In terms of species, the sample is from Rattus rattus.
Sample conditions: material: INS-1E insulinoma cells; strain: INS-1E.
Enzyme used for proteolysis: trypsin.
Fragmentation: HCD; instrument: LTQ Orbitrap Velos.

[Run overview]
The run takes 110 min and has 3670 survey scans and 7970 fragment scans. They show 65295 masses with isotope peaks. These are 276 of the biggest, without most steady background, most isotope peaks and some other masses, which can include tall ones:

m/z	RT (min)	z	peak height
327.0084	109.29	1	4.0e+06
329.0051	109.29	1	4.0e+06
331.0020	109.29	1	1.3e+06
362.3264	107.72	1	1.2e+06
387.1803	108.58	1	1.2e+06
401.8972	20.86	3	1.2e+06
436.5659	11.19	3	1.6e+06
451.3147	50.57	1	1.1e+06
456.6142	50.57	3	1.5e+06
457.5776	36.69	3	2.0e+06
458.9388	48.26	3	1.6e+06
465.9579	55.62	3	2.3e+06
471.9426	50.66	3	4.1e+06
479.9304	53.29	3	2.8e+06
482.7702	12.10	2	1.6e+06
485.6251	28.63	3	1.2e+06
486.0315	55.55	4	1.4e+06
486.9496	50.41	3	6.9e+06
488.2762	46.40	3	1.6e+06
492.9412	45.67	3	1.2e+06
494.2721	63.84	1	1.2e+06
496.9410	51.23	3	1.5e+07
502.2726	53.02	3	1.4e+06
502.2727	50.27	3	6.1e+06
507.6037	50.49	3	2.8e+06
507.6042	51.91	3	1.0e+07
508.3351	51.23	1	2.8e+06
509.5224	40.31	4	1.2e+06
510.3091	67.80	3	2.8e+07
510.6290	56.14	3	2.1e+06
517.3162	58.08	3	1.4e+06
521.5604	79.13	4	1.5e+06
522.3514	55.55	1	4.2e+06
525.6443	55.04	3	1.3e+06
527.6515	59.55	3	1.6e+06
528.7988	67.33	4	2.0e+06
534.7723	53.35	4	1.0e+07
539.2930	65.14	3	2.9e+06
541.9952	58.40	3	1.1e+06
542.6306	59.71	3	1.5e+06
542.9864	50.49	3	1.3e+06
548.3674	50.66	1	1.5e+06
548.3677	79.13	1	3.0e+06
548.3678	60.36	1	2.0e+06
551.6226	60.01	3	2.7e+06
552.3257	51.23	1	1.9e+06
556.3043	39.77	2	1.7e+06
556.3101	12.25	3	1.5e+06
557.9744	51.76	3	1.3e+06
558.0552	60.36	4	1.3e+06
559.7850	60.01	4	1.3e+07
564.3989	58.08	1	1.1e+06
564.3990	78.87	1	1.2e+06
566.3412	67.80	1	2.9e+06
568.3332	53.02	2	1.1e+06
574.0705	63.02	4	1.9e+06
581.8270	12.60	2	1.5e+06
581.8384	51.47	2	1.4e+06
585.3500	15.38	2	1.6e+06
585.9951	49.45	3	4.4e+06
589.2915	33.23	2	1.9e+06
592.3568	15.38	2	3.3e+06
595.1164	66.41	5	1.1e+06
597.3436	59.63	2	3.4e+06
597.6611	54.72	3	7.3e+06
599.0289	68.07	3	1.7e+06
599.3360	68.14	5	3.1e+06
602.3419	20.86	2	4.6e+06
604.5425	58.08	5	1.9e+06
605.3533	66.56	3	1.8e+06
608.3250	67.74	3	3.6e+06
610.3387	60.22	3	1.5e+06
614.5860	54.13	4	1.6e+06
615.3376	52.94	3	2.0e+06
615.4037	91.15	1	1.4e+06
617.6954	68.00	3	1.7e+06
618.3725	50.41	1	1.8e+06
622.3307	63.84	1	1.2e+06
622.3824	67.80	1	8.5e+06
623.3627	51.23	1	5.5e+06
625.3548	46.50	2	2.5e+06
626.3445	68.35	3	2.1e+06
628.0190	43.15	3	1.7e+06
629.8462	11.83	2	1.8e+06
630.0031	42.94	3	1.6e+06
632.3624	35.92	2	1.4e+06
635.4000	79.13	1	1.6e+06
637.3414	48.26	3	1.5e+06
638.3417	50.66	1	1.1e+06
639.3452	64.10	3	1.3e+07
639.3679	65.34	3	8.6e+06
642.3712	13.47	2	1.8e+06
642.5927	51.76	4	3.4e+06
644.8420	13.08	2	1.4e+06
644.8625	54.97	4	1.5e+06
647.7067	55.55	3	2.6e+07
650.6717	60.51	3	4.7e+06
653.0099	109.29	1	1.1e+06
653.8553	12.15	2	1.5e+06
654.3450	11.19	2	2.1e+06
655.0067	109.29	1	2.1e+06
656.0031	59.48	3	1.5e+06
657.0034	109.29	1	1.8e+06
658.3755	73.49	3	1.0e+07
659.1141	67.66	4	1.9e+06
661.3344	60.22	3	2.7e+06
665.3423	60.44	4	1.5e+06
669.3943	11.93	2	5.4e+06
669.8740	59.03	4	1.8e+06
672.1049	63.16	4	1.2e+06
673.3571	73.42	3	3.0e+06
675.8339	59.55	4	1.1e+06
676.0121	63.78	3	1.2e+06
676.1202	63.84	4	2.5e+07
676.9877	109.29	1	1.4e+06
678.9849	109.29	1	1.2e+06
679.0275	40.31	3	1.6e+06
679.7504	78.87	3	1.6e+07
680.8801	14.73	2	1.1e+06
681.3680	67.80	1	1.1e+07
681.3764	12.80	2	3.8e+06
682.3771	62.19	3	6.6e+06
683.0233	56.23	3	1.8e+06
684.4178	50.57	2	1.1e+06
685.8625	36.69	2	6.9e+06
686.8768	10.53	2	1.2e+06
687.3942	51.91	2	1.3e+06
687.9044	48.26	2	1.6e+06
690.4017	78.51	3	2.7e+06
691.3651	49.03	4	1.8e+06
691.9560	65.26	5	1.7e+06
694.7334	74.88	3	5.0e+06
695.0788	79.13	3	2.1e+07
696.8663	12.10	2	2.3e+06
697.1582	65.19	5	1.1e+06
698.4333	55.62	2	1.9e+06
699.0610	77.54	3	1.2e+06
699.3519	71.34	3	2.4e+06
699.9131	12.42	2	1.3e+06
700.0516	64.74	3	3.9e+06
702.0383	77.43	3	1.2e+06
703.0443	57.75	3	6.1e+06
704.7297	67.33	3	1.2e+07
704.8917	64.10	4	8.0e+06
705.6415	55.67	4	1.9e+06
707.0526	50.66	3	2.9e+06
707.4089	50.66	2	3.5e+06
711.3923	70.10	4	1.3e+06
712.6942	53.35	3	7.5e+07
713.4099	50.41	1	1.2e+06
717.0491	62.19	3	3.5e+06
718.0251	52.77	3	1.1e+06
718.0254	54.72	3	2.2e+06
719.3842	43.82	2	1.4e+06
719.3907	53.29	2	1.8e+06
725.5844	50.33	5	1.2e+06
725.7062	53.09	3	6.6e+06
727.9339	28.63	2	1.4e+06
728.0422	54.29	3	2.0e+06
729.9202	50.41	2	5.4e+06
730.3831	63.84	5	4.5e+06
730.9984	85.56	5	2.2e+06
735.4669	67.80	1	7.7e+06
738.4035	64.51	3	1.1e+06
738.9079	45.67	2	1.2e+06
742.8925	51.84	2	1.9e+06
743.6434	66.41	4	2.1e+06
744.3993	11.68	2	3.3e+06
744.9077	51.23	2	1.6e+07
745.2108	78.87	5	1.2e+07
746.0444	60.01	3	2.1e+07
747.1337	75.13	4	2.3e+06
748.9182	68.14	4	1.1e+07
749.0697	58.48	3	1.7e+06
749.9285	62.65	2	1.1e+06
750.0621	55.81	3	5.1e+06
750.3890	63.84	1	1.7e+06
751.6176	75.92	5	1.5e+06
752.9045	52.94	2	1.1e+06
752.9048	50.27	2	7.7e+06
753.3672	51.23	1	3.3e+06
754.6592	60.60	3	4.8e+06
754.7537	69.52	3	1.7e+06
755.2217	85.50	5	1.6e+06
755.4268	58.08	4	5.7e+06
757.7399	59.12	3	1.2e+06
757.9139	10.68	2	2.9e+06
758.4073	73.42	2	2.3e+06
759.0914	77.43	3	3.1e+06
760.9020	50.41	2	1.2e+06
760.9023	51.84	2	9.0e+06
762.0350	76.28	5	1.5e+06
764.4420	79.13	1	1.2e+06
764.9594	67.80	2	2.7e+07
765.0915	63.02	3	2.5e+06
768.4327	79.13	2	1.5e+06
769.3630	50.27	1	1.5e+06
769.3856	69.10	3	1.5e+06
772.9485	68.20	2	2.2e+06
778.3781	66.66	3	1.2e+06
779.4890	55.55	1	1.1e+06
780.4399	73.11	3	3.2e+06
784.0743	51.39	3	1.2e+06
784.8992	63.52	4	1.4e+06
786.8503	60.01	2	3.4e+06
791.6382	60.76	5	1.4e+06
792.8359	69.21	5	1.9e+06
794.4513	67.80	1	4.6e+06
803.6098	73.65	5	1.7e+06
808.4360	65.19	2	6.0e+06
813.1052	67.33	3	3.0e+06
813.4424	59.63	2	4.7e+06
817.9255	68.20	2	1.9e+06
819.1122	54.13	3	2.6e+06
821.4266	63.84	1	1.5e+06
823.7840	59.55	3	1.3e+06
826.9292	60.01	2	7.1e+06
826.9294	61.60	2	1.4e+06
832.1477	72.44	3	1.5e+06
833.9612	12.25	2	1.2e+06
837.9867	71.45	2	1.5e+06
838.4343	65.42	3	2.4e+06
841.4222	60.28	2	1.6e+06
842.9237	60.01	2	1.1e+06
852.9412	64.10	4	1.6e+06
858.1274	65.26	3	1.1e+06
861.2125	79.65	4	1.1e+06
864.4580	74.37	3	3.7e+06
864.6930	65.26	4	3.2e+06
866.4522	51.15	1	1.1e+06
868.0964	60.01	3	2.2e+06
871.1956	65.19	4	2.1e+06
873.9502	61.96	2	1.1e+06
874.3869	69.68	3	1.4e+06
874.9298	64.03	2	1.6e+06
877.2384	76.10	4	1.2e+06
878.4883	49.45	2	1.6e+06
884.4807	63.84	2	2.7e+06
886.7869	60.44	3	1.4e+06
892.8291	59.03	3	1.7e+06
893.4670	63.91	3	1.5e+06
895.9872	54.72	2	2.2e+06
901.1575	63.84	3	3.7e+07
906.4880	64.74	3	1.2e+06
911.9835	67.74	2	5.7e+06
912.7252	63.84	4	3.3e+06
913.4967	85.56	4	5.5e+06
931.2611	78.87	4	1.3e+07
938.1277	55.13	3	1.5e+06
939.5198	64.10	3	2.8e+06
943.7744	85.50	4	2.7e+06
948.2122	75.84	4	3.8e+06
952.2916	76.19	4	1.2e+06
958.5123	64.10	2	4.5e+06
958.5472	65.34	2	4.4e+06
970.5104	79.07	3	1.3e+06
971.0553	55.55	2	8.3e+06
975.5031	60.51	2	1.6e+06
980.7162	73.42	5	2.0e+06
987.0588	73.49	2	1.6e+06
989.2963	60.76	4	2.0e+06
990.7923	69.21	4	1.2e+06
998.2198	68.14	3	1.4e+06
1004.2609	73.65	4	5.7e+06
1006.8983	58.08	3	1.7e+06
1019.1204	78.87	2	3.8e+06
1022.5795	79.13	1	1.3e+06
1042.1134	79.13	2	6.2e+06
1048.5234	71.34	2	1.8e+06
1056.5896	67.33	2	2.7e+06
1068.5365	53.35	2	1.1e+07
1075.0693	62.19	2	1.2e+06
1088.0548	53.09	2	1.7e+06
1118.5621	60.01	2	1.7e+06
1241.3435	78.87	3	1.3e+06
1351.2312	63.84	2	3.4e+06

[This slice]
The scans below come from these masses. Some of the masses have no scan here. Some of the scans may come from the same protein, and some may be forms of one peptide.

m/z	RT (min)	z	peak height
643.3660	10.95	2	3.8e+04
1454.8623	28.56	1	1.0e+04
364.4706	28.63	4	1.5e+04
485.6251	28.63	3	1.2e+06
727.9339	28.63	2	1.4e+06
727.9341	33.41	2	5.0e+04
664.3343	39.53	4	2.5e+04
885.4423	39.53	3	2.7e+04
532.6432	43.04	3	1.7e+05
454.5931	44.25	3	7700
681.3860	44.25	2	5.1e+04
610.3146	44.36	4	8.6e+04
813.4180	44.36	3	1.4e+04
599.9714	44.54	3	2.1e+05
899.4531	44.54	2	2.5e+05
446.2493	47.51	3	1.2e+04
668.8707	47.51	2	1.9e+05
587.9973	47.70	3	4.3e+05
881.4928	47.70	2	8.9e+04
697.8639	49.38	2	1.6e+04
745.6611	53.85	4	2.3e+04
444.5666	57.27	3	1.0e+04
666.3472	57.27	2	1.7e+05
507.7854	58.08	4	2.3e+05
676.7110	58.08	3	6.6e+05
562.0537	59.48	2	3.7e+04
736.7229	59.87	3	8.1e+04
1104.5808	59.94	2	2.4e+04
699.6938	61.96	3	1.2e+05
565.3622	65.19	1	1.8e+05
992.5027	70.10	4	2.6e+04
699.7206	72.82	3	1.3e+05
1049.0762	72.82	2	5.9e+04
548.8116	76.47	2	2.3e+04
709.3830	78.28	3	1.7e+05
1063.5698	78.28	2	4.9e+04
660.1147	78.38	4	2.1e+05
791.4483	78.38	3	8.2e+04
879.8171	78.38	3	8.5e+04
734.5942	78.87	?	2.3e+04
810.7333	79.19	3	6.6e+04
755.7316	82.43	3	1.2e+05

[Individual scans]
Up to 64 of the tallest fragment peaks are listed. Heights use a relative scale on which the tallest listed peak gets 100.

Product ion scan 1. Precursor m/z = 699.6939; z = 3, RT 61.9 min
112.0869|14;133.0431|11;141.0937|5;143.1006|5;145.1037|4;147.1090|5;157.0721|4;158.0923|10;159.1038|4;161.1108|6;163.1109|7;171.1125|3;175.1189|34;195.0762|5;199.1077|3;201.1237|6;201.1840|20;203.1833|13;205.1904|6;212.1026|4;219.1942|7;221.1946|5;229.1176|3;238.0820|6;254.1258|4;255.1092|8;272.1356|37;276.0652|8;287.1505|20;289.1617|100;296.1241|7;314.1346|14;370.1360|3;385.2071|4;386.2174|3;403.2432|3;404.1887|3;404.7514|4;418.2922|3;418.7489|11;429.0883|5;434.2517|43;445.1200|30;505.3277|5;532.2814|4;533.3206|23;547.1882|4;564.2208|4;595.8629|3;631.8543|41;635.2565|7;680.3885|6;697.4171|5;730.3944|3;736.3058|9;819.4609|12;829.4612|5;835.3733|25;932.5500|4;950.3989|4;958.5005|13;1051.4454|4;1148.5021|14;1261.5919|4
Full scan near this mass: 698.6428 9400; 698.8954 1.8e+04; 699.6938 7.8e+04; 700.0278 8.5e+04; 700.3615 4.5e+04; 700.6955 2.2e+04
Candidates:
1. (+304.21)-EVFRLPTDVTAC(+57.02)DNR | firm
What each peak is:
175.1189 → y1 +R
289.1617 → y2 +N
404.1887 → y3 +D
564.2208 → y4 +C(+57.02)
635.2565 → y5 +A
736.3058 → y6 +T
835.3733 → y7 +V
950.3989 → y8 +D
1051.4454 → y9 +T
1148.5021 → y10 +P
1261.5919 → y11 +L
434.2517 → b1 +(+304.21)-E
533.3206 → b2 +V
680.3885 → b3 +F
418.7489 → b4(2+) +R
631.8543 → b8(2+)
158.0923 → y1-NH3
272.1356 → y2-NH3
547.1882 → y4-NH3
819.4609 → b4-NH3
932.5500 → b5-NH3
505.3277 → a2
171.1125 → int. PT-CO
199.1077 → int. PT
201.1237 → int. VT
276.0652 → int. C(+57.02)D
296.1241 → int. PTD-H2O
314.1346 → int. PTD
403.2432 → int. VFR
112.0869 → imm R-NH3
133.0431 → imm C(cam)

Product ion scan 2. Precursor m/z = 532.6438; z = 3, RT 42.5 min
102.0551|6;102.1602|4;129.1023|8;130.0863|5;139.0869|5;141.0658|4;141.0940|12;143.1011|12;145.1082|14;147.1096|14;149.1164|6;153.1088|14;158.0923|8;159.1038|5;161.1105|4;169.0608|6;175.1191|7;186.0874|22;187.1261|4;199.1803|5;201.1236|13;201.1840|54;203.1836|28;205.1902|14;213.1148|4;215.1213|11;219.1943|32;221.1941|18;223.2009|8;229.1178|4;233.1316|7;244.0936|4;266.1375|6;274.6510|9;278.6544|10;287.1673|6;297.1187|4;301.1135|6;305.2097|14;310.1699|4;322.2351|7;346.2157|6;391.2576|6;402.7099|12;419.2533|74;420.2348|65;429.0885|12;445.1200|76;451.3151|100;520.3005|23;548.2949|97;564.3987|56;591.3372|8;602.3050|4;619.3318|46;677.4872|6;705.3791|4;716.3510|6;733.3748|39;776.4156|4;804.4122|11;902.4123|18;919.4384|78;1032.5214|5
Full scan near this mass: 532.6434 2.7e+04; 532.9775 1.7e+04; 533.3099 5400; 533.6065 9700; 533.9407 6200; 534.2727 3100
Candidates:
1. (+304.21)-NEANADILK(+304.21) | firm
What each peak is:
451.3151 → y1 +K(+304.21)
564.3987 → y2 +L
677.4872 → y3 +I
419.2533 → b1 +(+304.21)-N
548.2949 → b2 +E
619.3318 → b3 +A
733.3748 → b4 +N
804.4122 → b5 +A
919.4384 → b6 +D
1032.5214 → b7 +I
602.3050 → b3-NH3
716.3510 → b4-NH3
902.4123 → b6-NH3
391.2576 → a1
520.3005 → a2
591.3372 → a3
705.3791 → a4
776.4156 → a5
158.0923 → int. AN-CO
186.0874 → int. AN
201.1236 → int. DI-CO
229.1178 → int. DI
301.1135 → int. NAD
102.0551 → imm E
305.2097 → cleaved tag

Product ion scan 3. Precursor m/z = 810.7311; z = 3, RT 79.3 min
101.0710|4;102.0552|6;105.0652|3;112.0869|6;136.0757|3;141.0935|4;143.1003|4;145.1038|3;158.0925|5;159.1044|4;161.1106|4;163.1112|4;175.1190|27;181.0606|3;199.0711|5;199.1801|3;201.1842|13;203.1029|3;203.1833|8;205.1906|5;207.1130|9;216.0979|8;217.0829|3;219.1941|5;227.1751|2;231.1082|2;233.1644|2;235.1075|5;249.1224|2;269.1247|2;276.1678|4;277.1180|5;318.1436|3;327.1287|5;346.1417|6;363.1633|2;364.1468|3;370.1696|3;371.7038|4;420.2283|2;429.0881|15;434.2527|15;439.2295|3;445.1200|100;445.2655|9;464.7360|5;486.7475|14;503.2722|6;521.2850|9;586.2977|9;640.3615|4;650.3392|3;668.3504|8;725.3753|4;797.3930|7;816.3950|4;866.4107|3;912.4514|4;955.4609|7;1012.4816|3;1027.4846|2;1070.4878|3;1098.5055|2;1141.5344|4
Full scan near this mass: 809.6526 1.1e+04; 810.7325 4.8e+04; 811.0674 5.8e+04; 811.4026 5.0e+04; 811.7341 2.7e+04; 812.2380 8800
Candidates:
1. (+304.21)-ESFESQFLADTERFYTR | firm
What each peak is:
175.1190 → y1 +R
276.1678 → y2 +T
439.2295 → y3 +Y
586.2977 → y4 +F
371.7038 → y5(2+) +R
486.7475 → y7(2+) +TE
955.4609 → y15(2+)
434.2527 → b1 +(+304.21)-E
521.2850 → b2 +S
668.3504 → b3 +F
797.3930 → b4 +E
1012.4816 → b6 +SQ
158.0925 → y1-NH3
725.3753 → y5-NH3
1070.4878 → y8-NH3
503.2722 → b2-H2O
650.3392 → b3-H2O
866.4107 → b5-H2O
1141.5344 → b7-H2O
640.3615 → a3
346.1417 → int. SFE-H2O
363.1633 → int. SQF
364.1468 → int. SFE
101.0710 → imm Q
102.0552 → imm E
112.0869 → imm R-NH3
136.0757 → imm Y

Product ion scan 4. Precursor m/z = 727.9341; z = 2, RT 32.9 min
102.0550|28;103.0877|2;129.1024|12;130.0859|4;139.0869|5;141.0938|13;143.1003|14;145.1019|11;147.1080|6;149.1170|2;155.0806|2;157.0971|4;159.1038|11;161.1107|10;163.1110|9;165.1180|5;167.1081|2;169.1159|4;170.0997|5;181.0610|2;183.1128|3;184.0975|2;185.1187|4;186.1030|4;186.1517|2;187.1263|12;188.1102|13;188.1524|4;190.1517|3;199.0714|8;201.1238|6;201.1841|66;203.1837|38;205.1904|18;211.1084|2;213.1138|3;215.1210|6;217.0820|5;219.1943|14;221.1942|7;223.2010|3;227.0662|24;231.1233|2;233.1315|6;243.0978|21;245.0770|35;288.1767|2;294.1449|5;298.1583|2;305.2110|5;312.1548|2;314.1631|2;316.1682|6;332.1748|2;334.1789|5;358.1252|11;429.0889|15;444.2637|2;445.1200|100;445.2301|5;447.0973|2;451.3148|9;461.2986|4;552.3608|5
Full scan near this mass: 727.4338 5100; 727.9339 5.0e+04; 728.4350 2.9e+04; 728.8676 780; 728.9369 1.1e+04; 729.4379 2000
Candidates:
1. (+42.01)-AEDIK(+304.21)TK(+304.21) | fair
What each peak is:
451.3148 → y1 +K(+304.21)
552.3608 → y2 +T
243.0978 → b2 +(+42.01)-AE
358.1252 → b3 +D
102.0550 → imm E
305.2110 → cleaved tag

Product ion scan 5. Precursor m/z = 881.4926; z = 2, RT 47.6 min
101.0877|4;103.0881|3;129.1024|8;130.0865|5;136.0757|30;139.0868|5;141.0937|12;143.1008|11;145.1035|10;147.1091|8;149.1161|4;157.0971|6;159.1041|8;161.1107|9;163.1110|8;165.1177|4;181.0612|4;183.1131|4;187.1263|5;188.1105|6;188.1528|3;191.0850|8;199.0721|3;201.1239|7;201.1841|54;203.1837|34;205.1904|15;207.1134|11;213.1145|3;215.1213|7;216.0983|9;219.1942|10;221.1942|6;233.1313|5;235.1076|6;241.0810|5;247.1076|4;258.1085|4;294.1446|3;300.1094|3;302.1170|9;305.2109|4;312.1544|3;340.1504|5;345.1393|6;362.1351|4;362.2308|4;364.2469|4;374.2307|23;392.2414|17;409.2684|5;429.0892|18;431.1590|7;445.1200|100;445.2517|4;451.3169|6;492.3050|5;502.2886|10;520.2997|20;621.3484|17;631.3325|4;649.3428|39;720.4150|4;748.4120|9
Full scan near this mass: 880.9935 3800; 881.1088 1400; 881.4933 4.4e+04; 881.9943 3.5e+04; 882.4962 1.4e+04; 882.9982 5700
Candidates:
1. (+304.21)-SQEVAYTDIK(+304.21) | firm
What each peak is:
451.3169 → y1 +K(+304.21)
392.2414 → b1 +(+304.21)-S
520.2997 → b2 +Q
649.3428 → b3 +E
748.4120 → b4 +V
502.2886 → b2-H2O
631.3325 → b3-H2O
364.2469 → a1
492.3050 → a2
621.3484 → a3
720.4150 → a4
136.0757 → imm Y
305.2109 → cleaved tag

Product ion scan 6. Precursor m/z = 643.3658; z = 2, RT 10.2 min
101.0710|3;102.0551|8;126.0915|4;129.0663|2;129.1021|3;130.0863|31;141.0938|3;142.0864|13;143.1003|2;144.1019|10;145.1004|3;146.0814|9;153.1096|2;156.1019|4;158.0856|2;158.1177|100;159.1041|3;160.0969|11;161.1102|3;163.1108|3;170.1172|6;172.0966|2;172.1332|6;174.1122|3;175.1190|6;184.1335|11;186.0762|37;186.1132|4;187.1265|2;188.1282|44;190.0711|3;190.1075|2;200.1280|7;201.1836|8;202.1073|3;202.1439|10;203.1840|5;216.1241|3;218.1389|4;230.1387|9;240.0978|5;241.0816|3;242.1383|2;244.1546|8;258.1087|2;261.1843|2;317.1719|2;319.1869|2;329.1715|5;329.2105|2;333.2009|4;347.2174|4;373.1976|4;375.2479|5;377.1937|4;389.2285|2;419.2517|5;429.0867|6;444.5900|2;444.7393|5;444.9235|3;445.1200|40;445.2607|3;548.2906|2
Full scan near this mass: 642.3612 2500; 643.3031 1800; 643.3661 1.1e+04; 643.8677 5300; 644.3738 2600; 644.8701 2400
Candidates: none found

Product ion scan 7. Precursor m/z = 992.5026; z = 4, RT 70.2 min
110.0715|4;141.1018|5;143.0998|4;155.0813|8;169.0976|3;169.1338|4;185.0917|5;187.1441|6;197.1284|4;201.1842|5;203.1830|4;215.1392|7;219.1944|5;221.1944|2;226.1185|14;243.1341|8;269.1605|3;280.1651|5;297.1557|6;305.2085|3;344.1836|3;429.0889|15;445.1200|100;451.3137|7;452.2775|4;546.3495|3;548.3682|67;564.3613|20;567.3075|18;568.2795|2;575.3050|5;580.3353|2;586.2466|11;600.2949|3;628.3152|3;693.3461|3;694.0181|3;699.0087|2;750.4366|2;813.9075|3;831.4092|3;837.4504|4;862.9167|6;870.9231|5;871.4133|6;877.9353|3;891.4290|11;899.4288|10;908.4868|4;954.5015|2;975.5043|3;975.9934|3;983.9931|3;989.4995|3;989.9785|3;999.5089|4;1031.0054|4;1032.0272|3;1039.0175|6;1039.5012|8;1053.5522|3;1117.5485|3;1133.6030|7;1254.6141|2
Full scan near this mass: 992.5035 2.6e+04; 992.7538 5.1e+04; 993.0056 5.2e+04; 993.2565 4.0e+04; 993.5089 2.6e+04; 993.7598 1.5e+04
Candidates:
1. (+304.21)-FGAYM(+31.99)QVHIQNDGPVTIELESPAPGAASSDPK(+304.21) | speculative
What each peak is:
451.3137 → y1 +K(+304.21)
548.3682 → y2 +P
750.4366 → y4 +SD
837.4504 → y5 +S
908.4868 → y6 +A
567.3075 → y9(2+) +PGA
452.2775 → b1 +(+304.21)-F
580.3353 → b3 +GA
870.9231 → b12(2+)
899.4288 → b13(2+) +G
1039.0175 → b16-H2O(2+)
1039.5012 → b16-NH3(2+)
226.1185 → int. APG
297.1557 → int. APGA
344.1836 → int. TIE
110.0715 → imm H
305.2085 → cleaved tag
871.4133 → b12(2+) 13C

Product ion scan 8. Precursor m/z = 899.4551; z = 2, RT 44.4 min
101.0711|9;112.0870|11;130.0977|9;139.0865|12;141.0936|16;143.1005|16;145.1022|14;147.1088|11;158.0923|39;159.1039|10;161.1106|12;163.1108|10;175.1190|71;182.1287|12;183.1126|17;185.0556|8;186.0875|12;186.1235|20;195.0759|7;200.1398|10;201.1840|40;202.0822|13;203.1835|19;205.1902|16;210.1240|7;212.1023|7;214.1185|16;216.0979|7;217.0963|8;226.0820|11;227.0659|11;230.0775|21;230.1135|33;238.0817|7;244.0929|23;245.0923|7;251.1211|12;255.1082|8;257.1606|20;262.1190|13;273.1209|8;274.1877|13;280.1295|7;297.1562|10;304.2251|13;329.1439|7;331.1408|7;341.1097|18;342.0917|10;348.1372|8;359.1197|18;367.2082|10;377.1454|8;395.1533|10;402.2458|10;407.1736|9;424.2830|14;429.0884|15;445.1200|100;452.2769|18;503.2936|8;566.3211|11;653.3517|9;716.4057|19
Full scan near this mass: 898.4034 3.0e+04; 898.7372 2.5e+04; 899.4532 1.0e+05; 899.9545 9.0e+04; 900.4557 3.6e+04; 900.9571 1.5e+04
Candidates:
1. (+304.21)-FNSANEDNVTQVR | firm
What each peak is:
175.1190 → y1 +R
274.1877 → y2 +V
402.2458 → y3 +Q
503.2936 → y4 +T
716.4057 → y6 +NV
452.2769 → b1 +(+304.21)-F
566.3211 → b2 +N
653.3517 → b3 +S
158.0923 → y1-NH3
257.1606 → y2-NH3
424.2830 → a1
255.1082 → int. NSA-H2O
273.1209 → int. NSA
329.1439 → int. DNV
341.1097 → int. NED-H2O
359.1197 → int. NED
101.0711 → imm Q
112.0870 → imm R-NH3

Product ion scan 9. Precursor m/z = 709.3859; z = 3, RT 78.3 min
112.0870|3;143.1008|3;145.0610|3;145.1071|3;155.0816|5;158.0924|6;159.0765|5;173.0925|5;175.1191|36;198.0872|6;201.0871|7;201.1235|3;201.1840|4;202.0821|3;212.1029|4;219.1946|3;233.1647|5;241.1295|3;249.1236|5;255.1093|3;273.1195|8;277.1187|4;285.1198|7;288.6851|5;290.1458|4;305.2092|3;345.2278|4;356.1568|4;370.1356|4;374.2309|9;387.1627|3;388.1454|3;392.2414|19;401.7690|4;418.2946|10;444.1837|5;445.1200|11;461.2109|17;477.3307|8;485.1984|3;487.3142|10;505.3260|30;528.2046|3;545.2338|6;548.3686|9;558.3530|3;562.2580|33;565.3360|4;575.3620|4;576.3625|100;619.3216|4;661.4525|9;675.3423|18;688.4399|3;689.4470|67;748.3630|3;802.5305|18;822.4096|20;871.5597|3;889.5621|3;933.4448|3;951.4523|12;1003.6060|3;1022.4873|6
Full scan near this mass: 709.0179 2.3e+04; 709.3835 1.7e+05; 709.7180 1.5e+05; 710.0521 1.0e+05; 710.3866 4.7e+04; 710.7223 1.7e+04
Candidates:
1. (+304.21)-SLALLSGGTAEFITGNDR | firm
What each peak is:
175.1191 → y1 +R
290.1458 → y2 +D
461.2109 → y4 +GN
562.2580 → y5 +T
675.3423 → y6 +I
822.4096 → y7 +F
951.4523 → y8 +E
1022.4873 → y9 +A
392.2414 → b1 +(+304.21)-S
505.3260 → b2 +L
576.3625 → b3 +A
689.4470 → b4 +L
802.5305 → b5 +L
889.5621 → b6 +S
1003.6060 → b8 +GG
158.0924 → y1-NH3
273.1195 → y2-NH3
387.1627 → y3-NH3
444.1837 → y4-NH3
545.2338 → y5-NH3
933.4448 → y8-H2O
487.3142 → b2-H2O
558.3530 → b3-H2O
871.5597 → b6-H2O
477.3307 → a2
548.3686 → a3
661.4525 → a4
145.0610 → int. SG
155.0816 → int. TA-H2O
159.0765 → int. GT
173.0925 → int. TA
201.0871 → int. AE
201.1235 → int. LS
202.0821 → int. SGG
249.1236 → int. EF-CO
277.1187 → int. EF
388.1454 → int. TGND
112.0870 → imm R-NH3
305.2092 → cleaved tag

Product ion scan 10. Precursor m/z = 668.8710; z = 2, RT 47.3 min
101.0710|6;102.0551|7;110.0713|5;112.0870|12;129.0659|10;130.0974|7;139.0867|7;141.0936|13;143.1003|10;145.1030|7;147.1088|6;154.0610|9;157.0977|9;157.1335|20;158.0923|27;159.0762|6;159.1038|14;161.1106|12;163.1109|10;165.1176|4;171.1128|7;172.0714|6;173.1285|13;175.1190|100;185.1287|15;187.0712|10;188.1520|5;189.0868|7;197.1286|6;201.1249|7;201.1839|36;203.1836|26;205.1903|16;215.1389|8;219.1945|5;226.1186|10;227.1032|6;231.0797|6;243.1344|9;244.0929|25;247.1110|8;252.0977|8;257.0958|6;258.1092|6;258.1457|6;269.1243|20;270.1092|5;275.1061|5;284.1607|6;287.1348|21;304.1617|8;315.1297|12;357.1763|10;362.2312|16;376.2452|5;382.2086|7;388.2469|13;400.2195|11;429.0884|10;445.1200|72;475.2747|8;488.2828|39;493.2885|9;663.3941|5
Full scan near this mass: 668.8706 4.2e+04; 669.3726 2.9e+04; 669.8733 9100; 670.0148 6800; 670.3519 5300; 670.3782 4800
Candidates:
1. (+304.21)-TSLGADALER | firm
What each peak is:
175.1190 → y1 +R
304.1617 → y2 +E
488.2828 → y4 +AL
493.2885 → b2 +(+304.21)-TS
663.3941 → b4 +LG
158.0923 → y1-NH3
287.1348 → y2-NH3
400.2195 → y3-NH3
244.0929 → int. GAD
258.1092 → int. ADA
258.1457 → int. SLG
315.1297 → int. GADA
357.1763 → int. LGAD
102.0551 → imm E
112.0870 → imm R-NH3

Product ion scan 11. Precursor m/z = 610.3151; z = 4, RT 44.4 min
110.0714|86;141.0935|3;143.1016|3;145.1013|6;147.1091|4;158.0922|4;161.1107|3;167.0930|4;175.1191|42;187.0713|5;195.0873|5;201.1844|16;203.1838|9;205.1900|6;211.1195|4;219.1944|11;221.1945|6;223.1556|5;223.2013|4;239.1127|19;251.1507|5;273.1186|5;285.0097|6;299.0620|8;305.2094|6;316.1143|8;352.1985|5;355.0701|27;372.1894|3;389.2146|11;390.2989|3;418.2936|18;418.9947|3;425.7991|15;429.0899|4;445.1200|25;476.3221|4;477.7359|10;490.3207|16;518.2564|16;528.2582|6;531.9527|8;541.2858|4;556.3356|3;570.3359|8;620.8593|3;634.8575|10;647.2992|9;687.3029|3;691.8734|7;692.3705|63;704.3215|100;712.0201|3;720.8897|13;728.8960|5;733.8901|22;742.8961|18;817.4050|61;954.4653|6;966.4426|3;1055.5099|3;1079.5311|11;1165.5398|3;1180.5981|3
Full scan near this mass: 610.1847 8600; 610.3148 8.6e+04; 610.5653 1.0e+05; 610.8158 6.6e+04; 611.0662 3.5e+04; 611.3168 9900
Candidates:
1. (+304.21)-LK(+304.21)EC(+57.02)EDTHLGEEVDR | firm
What each peak is:
175.1191 → y1 +R
389.2146 → y3 +VD
518.2564 → y4 +E
647.2992 → y5 +E
704.3215 → y6 +G
817.4050 → y7 +L
954.4653 → y8 +H
477.7359 → y8(2+)
1055.5099 → y9 +T
528.2582 → y9(2+)
418.2936 → b1 +(+304.21)-L
425.7991 → b2(2+) +K(+304.21)
490.3207 → b3(2+) +E
570.3359 → b4(2+) +C(+57.02)
634.8575 → b5(2+) +E
692.3705 → b6(2+) +D
742.8961 → b7(2+) +T
541.2858 → b8(3+) +H
158.0922 → y1-NH3
273.1186 → y2-NH3
372.1894 → y3-NH3
687.3029 → y6-NH3
733.8901 → b7-H2O(2+)
390.2989 → a1
187.0713 → int. GE
211.1195 → int. TH-CO
223.1556 → int. HL-CO
239.1127 → int. TH
251.1507 → int. HL
316.1143 → int. GEE
352.1985 → int. THL
110.0714 → imm H
305.2094 → cleaved tag

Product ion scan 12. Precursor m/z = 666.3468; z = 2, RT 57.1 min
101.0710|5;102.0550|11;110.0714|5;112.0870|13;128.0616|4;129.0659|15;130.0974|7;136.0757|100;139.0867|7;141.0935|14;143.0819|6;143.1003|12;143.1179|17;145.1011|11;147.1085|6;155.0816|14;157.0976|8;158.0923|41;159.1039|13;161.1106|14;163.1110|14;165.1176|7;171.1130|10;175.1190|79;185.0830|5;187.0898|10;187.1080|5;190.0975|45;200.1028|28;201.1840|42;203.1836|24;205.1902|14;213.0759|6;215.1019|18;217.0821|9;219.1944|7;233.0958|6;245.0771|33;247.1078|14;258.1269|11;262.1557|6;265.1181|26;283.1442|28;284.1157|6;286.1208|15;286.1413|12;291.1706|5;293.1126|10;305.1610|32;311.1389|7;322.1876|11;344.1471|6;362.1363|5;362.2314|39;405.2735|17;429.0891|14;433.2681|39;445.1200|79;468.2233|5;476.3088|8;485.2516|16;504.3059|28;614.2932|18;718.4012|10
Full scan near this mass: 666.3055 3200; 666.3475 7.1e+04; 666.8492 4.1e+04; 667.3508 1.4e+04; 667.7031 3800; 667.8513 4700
Candidates:
1. (+304.21)-GAAVDEYFR | firm
What each peak is:
175.1190 → y1 +R
322.1876 → y2 +F
485.2516 → y3 +Y
614.2932 → y4 +E
362.2314 → b1 +(+304.21)-G
433.2681 → b2 +A
504.3059 → b3 +A
718.4012 → b5 +VD
158.0923 → y1-NH3
305.1610 → y2-NH3
468.2233 → y3-NH3
405.2735 → a2
476.3088 → a3
286.1413 → int. AVD
344.1471 → int. VDE
102.0550 → imm E
112.0870 → imm R-NH3
136.0757 → imm Y

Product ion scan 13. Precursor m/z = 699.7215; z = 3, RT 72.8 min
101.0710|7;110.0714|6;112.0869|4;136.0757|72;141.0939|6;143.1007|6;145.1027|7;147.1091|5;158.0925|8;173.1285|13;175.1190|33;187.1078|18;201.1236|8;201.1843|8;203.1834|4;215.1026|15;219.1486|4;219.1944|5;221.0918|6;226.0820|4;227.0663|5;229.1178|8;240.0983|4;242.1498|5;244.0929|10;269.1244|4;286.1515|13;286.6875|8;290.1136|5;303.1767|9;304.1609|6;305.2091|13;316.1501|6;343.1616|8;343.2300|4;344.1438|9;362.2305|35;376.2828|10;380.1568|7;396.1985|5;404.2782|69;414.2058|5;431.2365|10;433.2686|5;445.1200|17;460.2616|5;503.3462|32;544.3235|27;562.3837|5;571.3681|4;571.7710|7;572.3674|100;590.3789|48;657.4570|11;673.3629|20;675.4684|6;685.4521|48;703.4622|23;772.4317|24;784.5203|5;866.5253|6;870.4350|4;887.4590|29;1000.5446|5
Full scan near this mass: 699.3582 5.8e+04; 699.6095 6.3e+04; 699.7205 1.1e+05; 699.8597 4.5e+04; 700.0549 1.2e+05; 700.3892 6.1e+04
Candidates:
1. (+304.21)-VVSIYGSSIDVELQQR | firm
What each peak is:
175.1190 → y1 +R
303.1767 → y2 +Q
431.2365 → y3 +Q
544.3235 → y4 +L
673.3629 → y5 +E
772.4317 → y6 +V
887.4590 → y7 +D
1000.5446 → y8 +I
404.2782 → b1 +(+304.21)-V
503.3462 → b2 +V
590.3789 → b3 +S
703.4622 → b4 +I
866.5253 → b5 +Y
158.0925 → y1-NH3
286.1515 → y2-NH3
414.2058 → y3-NH3
870.4350 → y7-NH3
572.3674 → b3-H2O
685.4521 → b4-H2O
376.2828 → a1
562.3837 → a3
675.4684 → a4
173.1285 → int. SI-CO
187.1078 → int. VS
201.1236 → int. SI
215.1026 → int. DV
221.0918 → int. YG
229.1178 → int. ID
242.1498 → int. LQ
316.1501 → int. SID
344.1438 → int. DVE
101.0710 → imm Q
112.0869 → imm R-NH3
136.0757 → imm Y
305.2091 → cleaved tag

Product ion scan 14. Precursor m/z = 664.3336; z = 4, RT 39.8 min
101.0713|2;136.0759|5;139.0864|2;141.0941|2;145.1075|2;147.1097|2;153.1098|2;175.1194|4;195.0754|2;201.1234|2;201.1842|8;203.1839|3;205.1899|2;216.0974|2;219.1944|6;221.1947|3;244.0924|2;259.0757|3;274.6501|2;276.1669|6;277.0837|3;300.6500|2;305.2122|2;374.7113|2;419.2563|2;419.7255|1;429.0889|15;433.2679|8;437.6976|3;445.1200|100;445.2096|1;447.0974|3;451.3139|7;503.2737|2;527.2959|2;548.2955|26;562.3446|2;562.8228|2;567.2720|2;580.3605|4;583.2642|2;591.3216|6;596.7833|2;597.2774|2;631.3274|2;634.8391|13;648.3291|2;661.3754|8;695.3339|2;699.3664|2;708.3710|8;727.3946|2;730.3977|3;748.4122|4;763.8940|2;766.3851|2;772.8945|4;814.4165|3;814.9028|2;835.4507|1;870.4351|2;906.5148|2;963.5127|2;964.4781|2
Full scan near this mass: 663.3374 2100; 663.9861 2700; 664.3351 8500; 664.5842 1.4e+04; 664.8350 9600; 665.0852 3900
Candidates:
1. (+304.21)-QDISSQM(+15.99)EFSGASEK(+304.21)ETR | firm
What each peak is:
175.1194 → y1 +R
276.1669 → y2 +T
419.2563 → y4(2+) +K(+304.21)E
527.2959 → y6(2+) +SE
562.8228 → y7(2+) +A
591.3216 → y8(2+) +G
634.8391 → y9(2+) +S
708.3710 → y10(2+) +F
772.8945 → y11(2+) +E
433.2679 → b1 +(+304.21)-Q
548.2955 → b2 +D
661.3754 → b3 +I
748.4122 → b4 +S
835.4507 → b5 +S
963.5127 → b6 +Q
699.3664 → y10-H2O(2+)
763.8940 → y11-H2O(2+)
730.3977 → b4-H2O
648.3291 → precursor-CH4SO(4+)
216.0974 → int. SGA
101.0713 → imm Q
305.2122 → cleaved tag

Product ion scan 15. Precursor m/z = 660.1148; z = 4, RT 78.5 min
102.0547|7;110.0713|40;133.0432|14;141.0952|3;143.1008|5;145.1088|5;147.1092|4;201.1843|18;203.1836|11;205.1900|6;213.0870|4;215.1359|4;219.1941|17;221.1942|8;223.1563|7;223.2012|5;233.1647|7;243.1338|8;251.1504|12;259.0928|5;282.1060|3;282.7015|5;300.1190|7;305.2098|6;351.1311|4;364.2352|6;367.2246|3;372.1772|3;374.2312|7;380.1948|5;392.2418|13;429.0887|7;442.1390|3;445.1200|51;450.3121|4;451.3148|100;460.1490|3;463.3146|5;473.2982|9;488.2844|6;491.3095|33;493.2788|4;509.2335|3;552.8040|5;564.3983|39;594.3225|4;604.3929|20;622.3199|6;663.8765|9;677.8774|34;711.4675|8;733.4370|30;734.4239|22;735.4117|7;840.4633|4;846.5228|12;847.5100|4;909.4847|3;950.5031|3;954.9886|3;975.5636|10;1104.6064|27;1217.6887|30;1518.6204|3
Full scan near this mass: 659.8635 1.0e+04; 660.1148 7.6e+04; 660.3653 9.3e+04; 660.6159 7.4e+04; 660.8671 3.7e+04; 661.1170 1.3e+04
Candidates:
1. (+304.21)-SVIELEELHLPDSC(+57.02)FLK(+304.21) | firm
What each peak is:
451.3148 → y1 +K(+304.21)
564.3983 → y2 +L
282.7015 → y2(2+)
711.4675 → y3 +F
392.2418 → b1 +(+304.21)-S
491.3095 → b2 +V
604.3929 → b3 +I
733.4370 → b4 +E
846.5228 → b5 +L
975.5636 → b6 +E
1104.6064 → b7 +E
1217.6887 → b8 +L
677.8774 → b9(2+) +H
734.4239 → b10(2+) +L
840.4633 → b12(2+) +PD
473.2982 → b2-H2O
954.9886 → b14-H2O(2+)
463.3146 → a2
213.0870 → int. PD
215.1359 → int. IE-CO
223.1563 → int. LH-CO
243.1338 → int. IE
251.1504 → int. LH
259.0928 → int. EE
282.1060 → int. PDS-H2O
300.1190 → int. PDS
364.2352 → int. LHL
372.1772 → int. ELE
380.1948 → int. ELH
460.1490 → int. PDSC(+57.02)
493.2788 → int. ELHL
509.2335 → int. EELH
102.0547 → imm E
110.0713 → imm H
133.0432 → imm C(cam)
305.2098 → cleaved tag

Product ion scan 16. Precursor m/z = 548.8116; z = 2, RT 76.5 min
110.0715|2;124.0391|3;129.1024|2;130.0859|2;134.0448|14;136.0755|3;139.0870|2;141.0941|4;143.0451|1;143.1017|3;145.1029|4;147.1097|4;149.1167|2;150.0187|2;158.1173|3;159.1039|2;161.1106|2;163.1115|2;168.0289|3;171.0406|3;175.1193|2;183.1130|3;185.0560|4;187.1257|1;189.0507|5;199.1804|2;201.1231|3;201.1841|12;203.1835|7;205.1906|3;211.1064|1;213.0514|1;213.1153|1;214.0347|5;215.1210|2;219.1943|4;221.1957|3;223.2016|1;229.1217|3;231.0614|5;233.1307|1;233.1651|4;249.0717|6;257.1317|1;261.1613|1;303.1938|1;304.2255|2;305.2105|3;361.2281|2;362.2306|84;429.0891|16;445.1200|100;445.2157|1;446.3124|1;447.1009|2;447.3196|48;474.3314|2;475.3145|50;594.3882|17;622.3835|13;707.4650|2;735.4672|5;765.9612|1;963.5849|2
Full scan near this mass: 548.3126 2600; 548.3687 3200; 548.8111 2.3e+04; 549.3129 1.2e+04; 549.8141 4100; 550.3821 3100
Candidates:
1. (+304.21)-GLFIIDD | tentative
2. (+304.21)-GLFLIDD | tentative
Leucine and isoleucine cannot be told apart here.
What each peak is (first sequence):
134.0448 → y1 +D
249.0717 → y2 +D
362.2306 → b1 +(+304.21)-G
475.3145 → b2 +L
622.3835 → b3 +F
735.4672 → b4 +I
963.5849 → b6 +ID
231.0614 → y2-H2O
447.3196 → a2
594.3882 → a3
707.4650 → a4
201.1231 → int. ID-CO
229.1217 → int. ID
233.1651 → int. LF-CO
261.1613 → int. LF
305.2105 → cleaved tag

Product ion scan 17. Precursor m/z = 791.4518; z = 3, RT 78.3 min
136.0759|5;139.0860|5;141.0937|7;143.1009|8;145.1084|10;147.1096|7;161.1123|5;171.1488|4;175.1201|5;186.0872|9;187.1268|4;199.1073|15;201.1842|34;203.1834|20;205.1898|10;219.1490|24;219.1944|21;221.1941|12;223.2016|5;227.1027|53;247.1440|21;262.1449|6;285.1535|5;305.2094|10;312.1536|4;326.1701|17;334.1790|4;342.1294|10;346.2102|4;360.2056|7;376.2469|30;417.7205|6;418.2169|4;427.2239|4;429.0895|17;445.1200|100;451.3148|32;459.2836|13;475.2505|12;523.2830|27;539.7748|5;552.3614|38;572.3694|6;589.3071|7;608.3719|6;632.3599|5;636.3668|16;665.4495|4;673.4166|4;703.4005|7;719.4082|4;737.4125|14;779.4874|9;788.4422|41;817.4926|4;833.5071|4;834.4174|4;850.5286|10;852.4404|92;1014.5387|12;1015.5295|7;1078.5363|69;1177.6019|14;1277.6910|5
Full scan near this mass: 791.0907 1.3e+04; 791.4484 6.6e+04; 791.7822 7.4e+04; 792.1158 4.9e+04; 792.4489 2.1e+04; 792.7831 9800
Candidates:
1. (+304.21)-AM(+15.99)ITDPEVVFVANLTK(+304.21) | firm
What each peak is:
451.3148 → y1 +K(+304.21)
552.3614 → y2 +T
665.4495 → y3 +L
779.4874 → y4 +N
850.5286 → y5 +A
376.2469 → b1 +(+304.21)-A
523.2830 → b2 +M(+15.99)
636.3668 → b3 +I
737.4125 → b4 +T
852.4404 → b5 +D
1078.5363 → b7 +PE
1177.6019 → b8 +V
833.5071 → y5-NH3
459.2836 → b2-CH4SO
572.3694 → b3-CH4SO
673.4166 → b4-CH4SO
719.4082 → b4-H2O
788.4422 → b5-CH4SO
834.4174 → b5-H2O
1014.5387 → b7-CH4SO
608.3719 → a3
285.1535 → int. VAN
326.1701 → int. PEV
342.1294 → int. DPE
346.2102 → int. VVF
427.2239 → int. ITDP
475.2505 → int. EVVF
305.2094 → cleaved tag
1015.5295 → b7-CH4SO 13C

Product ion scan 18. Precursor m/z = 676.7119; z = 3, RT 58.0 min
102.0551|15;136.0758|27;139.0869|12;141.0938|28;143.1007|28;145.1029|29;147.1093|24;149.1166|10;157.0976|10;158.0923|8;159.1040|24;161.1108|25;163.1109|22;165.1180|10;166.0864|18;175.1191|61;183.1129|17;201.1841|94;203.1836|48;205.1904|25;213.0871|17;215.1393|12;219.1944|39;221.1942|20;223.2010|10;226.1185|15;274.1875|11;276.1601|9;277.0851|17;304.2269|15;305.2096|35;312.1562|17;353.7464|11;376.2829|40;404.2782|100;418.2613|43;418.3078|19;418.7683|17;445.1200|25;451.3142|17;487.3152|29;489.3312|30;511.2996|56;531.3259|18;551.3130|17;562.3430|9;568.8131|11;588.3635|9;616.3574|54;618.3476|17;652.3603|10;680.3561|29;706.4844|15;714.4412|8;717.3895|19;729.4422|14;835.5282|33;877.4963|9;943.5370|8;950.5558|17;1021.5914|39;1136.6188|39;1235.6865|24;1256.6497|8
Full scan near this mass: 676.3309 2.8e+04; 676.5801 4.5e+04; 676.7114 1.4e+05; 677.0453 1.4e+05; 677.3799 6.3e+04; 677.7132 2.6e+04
Candidates:
1. (+304.21)-VM(+15.99)EIVDADEK(+304.21)VR | firm
What each peak is:
175.1191 → y1 +R
274.1875 → y2 +V
706.4844 → y3 +K(+304.21)
353.7464 → y3(2+)
835.5282 → y4 +E
950.5558 → y5 +D
1021.5914 → y6 +A
511.2996 → y6(2+)
1136.6188 → y7 +D
568.8131 → y7(2+)
1235.6865 → y8 +V
618.3476 → y8(2+)
404.2782 → b1 +(+304.21)-V
551.3130 → b2 +M(+15.99)
680.3561 → b3 +E
158.0923 → y1-NH3
487.3152 → b2-CH4SO
616.3574 → b3-CH4SO
729.4422 → b4-CH4SO
943.5370 → b6-CH4SO
376.2829 → a1
652.3603 → a3
102.0551 → imm E
305.2096 → cleaved tag

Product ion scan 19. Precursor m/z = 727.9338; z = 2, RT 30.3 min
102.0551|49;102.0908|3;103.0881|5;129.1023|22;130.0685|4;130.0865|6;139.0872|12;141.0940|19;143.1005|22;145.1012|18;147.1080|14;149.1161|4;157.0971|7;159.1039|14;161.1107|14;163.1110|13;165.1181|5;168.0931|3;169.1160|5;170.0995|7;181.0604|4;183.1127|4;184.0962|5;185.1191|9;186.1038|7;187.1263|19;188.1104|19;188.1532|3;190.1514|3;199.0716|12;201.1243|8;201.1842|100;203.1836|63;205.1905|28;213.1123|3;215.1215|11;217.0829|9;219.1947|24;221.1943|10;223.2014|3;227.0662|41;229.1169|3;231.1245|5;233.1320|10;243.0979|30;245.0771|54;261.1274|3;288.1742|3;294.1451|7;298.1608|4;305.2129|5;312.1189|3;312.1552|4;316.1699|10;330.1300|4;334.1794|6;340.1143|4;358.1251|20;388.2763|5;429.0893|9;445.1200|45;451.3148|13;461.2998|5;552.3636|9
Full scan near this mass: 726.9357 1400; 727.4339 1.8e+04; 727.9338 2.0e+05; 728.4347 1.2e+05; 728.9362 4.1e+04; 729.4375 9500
Candidates:
1. (+42.01)-AEDIK(+304.21)TK(+304.21) | fair
What each peak is:
451.3148 → y1 +K(+304.21)
552.3636 → y2 +T
243.0979 → b2 +(+42.01)-AE
358.1251 → b3 +D
340.1143 → b3-H2O
330.1300 → a3
102.0551 → imm E
305.2129 → cleaved tag

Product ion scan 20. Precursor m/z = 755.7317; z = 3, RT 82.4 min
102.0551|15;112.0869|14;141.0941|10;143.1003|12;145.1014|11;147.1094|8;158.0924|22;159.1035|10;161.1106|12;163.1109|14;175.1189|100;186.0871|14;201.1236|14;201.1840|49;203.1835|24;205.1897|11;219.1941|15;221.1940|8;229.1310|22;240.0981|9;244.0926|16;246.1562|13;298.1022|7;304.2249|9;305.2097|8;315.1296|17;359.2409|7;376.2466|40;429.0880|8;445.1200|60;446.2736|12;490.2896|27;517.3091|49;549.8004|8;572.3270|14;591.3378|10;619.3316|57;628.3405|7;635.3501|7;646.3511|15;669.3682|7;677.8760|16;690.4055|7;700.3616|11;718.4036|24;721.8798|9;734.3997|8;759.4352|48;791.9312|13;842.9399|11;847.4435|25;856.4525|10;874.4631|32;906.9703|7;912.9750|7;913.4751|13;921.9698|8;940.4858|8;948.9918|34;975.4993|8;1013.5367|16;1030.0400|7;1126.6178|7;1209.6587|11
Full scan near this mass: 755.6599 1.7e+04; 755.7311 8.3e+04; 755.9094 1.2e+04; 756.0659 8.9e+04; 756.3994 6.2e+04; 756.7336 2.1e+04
Candidates:
1. (+304.21)-ANEVEQM(+15.99)IRDLEASIAR | firm
What each peak is:
175.1189 → y1 +R
246.1562 → y2 +A
359.2409 → y3 +I
446.2736 → y4 +S
517.3091 → y5 +A
646.3511 → y6 +E
759.4352 → y7 +L
874.4631 → y8 +D
572.3270 → y10(2+) +IR
376.2466 → b1 +(+304.21)-A
490.2896 → b2 +N
619.3316 → b3 +E
718.4036 → b4 +V
847.4435 → b5 +E
975.4993 → b6 +Q
158.0924 → y1-NH3
229.1310 → y2-NH3
628.3405 → y6-H2O
856.4525 → y8-H2O
1013.5367 → y9-NH3
1126.6178 → y10-NH3
591.3378 → a3
690.4055 → a4
734.3997 → precursor-CH4SO(3+)
201.1236 → int. SI
244.0926 → int. NE
102.0551 → imm E
112.0869 → imm R-NH3
305.2097 → cleaved tag

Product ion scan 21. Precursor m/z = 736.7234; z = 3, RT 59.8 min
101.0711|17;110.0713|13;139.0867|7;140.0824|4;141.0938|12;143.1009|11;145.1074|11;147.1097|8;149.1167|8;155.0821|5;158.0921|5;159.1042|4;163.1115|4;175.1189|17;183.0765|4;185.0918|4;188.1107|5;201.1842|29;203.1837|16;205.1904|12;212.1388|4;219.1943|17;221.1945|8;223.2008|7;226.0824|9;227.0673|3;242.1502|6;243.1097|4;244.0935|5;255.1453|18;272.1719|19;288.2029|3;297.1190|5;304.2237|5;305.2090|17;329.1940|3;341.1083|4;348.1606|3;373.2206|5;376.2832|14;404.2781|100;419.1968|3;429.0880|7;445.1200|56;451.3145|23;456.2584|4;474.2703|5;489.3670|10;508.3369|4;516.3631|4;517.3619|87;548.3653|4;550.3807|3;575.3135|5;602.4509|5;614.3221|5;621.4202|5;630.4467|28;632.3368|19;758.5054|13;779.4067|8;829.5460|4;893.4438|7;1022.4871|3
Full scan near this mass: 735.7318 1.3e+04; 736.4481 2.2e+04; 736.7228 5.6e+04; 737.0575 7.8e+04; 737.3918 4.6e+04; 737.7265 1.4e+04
Candidates:
1. (+304.21)-VLIQANQDENFGTTTPR | firm
What each peak is:
175.1189 → y1 +R
272.1719 → y2 +P
373.2206 → y3 +T
474.2703 → y4 +T
575.3135 → y5 +T
632.3368 → y6 +G
779.4067 → y7 +F
893.4438 → y8 +N
1022.4871 → y9 +E
404.2781 → b1 +(+304.21)-V
517.3619 → b2 +L
630.4467 → b3 +I
758.5054 → b4 +Q
829.5460 → b5 +A
158.0921 → y1-NH3
255.1453 → y2-NH3
456.2584 → y4-H2O
614.3221 → y6-H2O
376.2832 → a1
489.3670 → a2
602.4509 → a3
242.1502 → int. IQ
243.1097 → int. NQ
244.0935 → int. QD
101.0711 → imm Q
305.2090 → cleaved tag

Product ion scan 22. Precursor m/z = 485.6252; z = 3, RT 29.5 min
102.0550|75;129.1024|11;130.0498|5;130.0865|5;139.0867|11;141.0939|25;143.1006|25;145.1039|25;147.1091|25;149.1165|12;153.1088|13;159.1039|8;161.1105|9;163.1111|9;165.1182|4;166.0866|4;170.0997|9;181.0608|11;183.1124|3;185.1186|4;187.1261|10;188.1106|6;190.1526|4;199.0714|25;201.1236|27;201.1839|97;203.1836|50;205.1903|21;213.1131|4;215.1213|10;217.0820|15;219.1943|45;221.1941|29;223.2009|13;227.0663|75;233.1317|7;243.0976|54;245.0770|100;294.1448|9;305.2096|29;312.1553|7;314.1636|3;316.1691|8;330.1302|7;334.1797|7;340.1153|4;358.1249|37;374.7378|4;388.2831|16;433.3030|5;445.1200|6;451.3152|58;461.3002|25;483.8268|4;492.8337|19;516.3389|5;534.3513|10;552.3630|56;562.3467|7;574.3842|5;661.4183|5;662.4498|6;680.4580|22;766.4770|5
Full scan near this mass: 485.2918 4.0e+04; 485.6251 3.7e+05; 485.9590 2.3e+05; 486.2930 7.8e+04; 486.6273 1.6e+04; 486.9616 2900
Candidates:
1. (+42.01)-AEDIK(+304.21)TK(+304.21) | good
What each peak is:
451.3152 → y1 +K(+304.21)
552.3630 → y2 +T
492.8337 → y3(2+) +K(+304.21)
243.0976 → b2 +(+42.01)-AE
358.1249 → b3 +D
433.3030 → y1-H2O
534.3513 → y2-H2O
483.8268 → y3-H2O(2+)
340.1153 → b3-H2O
330.1302 → a3
102.0550 → imm E
305.2096 → cleaved tag

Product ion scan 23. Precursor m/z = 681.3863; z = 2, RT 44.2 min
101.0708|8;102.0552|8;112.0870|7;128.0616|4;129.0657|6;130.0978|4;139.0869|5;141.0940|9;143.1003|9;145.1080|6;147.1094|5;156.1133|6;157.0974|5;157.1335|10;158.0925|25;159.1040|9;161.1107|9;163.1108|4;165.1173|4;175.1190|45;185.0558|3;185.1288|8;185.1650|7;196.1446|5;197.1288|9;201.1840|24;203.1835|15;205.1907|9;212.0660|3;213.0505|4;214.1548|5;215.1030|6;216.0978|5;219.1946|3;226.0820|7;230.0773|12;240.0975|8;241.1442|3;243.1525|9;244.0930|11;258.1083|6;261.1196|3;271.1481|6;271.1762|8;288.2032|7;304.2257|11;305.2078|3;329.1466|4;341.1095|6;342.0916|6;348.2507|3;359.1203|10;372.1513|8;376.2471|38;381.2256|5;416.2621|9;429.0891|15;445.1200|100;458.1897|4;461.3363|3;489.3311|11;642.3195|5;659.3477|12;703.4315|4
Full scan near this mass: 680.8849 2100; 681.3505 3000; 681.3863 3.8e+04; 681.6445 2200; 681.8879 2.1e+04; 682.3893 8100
Candidates:
1. (+304.21)-ALVDNEQLR | firm
What each peak is:
175.1190 → y1 +R
288.2032 → y2 +L
416.2621 → y3 +Q
659.3477 → y5 +NE
376.2471 → b1 +(+304.21)-A
489.3311 → b2 +L
703.4315 → b4 +VD
158.0925 → y1-NH3
271.1762 → y2-NH3
642.3195 → y5-NH3
461.3363 → a2
329.1466 → int. VDN
341.1095 → int. DNE-H2O
359.1203 → int. DNE
372.1513 → int. NEQ
458.1897 → int. VDNE
101.0708 → imm Q
102.0552 → imm E
112.0870 → imm R-NH3
305.2078 → cleaved tag

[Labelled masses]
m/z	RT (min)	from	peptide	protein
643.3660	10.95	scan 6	unlabelled	-
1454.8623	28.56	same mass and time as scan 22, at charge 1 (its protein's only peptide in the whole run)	(+42.01)-AEDIK(+304.21)TK(+304.21)	Cox6b1 (rests on one peptide)
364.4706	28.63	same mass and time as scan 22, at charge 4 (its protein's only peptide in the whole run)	(+42.01)-AEDIK(+304.21)TK(+304.21)	Cox6b1 (rests on one peptide)
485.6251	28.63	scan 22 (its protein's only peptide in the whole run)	(+42.01)-AEDIK(+304.21)TK(+304.21)	Cox6b1 (rests on one peptide)
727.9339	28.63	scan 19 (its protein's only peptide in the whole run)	(+42.01)-AEDIK(+304.21)TK(+304.21) (uncertain)	Cox6b1, if the peptide is right (rests on one peptide)
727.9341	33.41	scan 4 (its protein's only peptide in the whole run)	(+42.01)-AEDIK(+304.21)TK(+304.21) (uncertain)	Cox6b1, if the peptide is right (rests on one peptide)
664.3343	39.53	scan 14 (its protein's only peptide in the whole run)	(+304.21)-QDISSQM(+15.99)EFSGASEK(+304.21)ETR	Odad4 (rests on one peptide)
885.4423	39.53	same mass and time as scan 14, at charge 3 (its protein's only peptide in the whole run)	(+304.21)-QDISSQM(+15.99)EFSGASEK(+304.21)ETR	Odad4 (rests on one peptide)
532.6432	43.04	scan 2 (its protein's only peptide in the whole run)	(+304.21)-NEANADILK(+304.21)	Rell1 (rests on one peptide)
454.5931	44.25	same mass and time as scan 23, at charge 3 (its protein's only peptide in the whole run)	(+304.21)-ALVDNEQLR	Hip1r (rests on one peptide)
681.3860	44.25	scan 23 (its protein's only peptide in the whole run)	(+304.21)-ALVDNEQLR	Hip1r (rests on one peptide)
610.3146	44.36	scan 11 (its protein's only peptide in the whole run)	(+304.21)-LK(+304.21)EC(+57.02)EDTHLGEEVDR	Nrdc (rests on one peptide)
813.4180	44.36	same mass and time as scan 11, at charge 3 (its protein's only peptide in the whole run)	(+304.21)-LK(+304.21)EC(+57.02)EDTHLGEEVDR	Nrdc (rests on one peptide)
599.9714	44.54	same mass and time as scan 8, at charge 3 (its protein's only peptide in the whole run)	(+304.21)-FNSANEDNVTQVR	Cat (rests on one peptide)
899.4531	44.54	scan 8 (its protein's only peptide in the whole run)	(+304.21)-FNSANEDNVTQVR	Cat (rests on one peptide)
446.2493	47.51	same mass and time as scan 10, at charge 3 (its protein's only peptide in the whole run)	(+304.21)-TSLGADALER	Parp12 (rests on one peptide)
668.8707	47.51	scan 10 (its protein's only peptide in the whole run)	(+304.21)-TSLGADALER	Parp12 (rests on one peptide)
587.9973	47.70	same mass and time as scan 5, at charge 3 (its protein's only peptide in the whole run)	(+304.21)-SQEVAYTDIK(+304.21)	Gsk3a (rests on one peptide)
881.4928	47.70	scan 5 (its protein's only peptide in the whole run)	(+304.21)-SQEVAYTDIK(+304.21)	Gsk3a (rests on one peptide)
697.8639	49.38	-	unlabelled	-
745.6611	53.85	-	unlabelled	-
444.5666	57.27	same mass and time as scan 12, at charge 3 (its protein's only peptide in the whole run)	(+304.21)-GAAVDEYFR	Carm1 (rests on one peptide)
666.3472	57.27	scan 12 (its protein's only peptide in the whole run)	(+304.21)-GAAVDEYFR	Carm1 (rests on one peptide)
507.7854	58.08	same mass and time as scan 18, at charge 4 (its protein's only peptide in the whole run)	(+304.21)-VM(+15.99)EIVDADEK(+304.21)VR	Supt16h (rests on one peptide)
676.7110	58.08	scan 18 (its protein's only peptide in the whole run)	(+304.21)-VM(+15.99)EIVDADEK(+304.21)VR	Supt16h (rests on one peptide)
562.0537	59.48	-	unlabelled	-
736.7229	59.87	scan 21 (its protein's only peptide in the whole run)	(+304.21)-VLIQANQDENFGTTTPR	Nup107 (rests on one peptide)
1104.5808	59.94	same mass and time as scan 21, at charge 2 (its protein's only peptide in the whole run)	(+304.21)-VLIQANQDENFGTTTPR	Nup107 (rests on one peptide)
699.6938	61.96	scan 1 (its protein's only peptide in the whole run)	(+304.21)-EVFRLPTDVTAC(+57.02)DNR	Nudcd1 (rests on one peptide)
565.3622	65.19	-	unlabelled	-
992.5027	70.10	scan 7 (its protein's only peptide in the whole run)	(+304.21)-FGAYM(+31.99)QVHIQNDGPVTIELESPAPGAASSDPK(+304.21) (only a guess)	Dtd1, if the peptide is right (rests on one peptide)
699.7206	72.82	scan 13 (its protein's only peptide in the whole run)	(+304.21)-VVSIYGSSIDVELQQR	Ap1g1 (rests on one peptide)
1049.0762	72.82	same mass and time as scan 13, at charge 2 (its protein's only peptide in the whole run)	(+304.21)-VVSIYGSSIDVELQQR	Ap1g1 (rests on one peptide)
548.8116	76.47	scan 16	(+304.21)-GLFIIDD (I or L uncertain)	Prdx1 (or a close relative)
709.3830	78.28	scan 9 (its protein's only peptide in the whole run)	(+304.21)-SLALLSGGTAEFITGNDR	Vwa5al1 (rests on one peptide)
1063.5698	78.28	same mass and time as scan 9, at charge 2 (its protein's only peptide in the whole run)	(+304.21)-SLALLSGGTAEFITGNDR	Vwa5al1 (rests on one peptide)
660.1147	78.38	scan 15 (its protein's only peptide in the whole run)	(+304.21)-SVIELEELHLPDSC(+57.02)FLK(+304.21)	Cmss1 (rests on one peptide)
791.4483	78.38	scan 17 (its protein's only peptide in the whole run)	(+304.21)-AM(+15.99)ITDPEVVFVANLTK(+304.21)	Vps13c (rests on one peptide)
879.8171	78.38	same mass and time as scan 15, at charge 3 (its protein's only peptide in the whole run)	(+304.21)-SVIELEELHLPDSC(+57.02)FLK(+304.21)	Cmss1 (rests on one peptide)
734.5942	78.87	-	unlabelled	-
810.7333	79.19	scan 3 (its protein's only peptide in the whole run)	(+304.21)-ESFESQFLADTERFYTR	Cul1 (rests on one peptide)
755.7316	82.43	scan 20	(+304.21)-ANEVEQM(+15.99)IRDLEASIAR	Dync1h1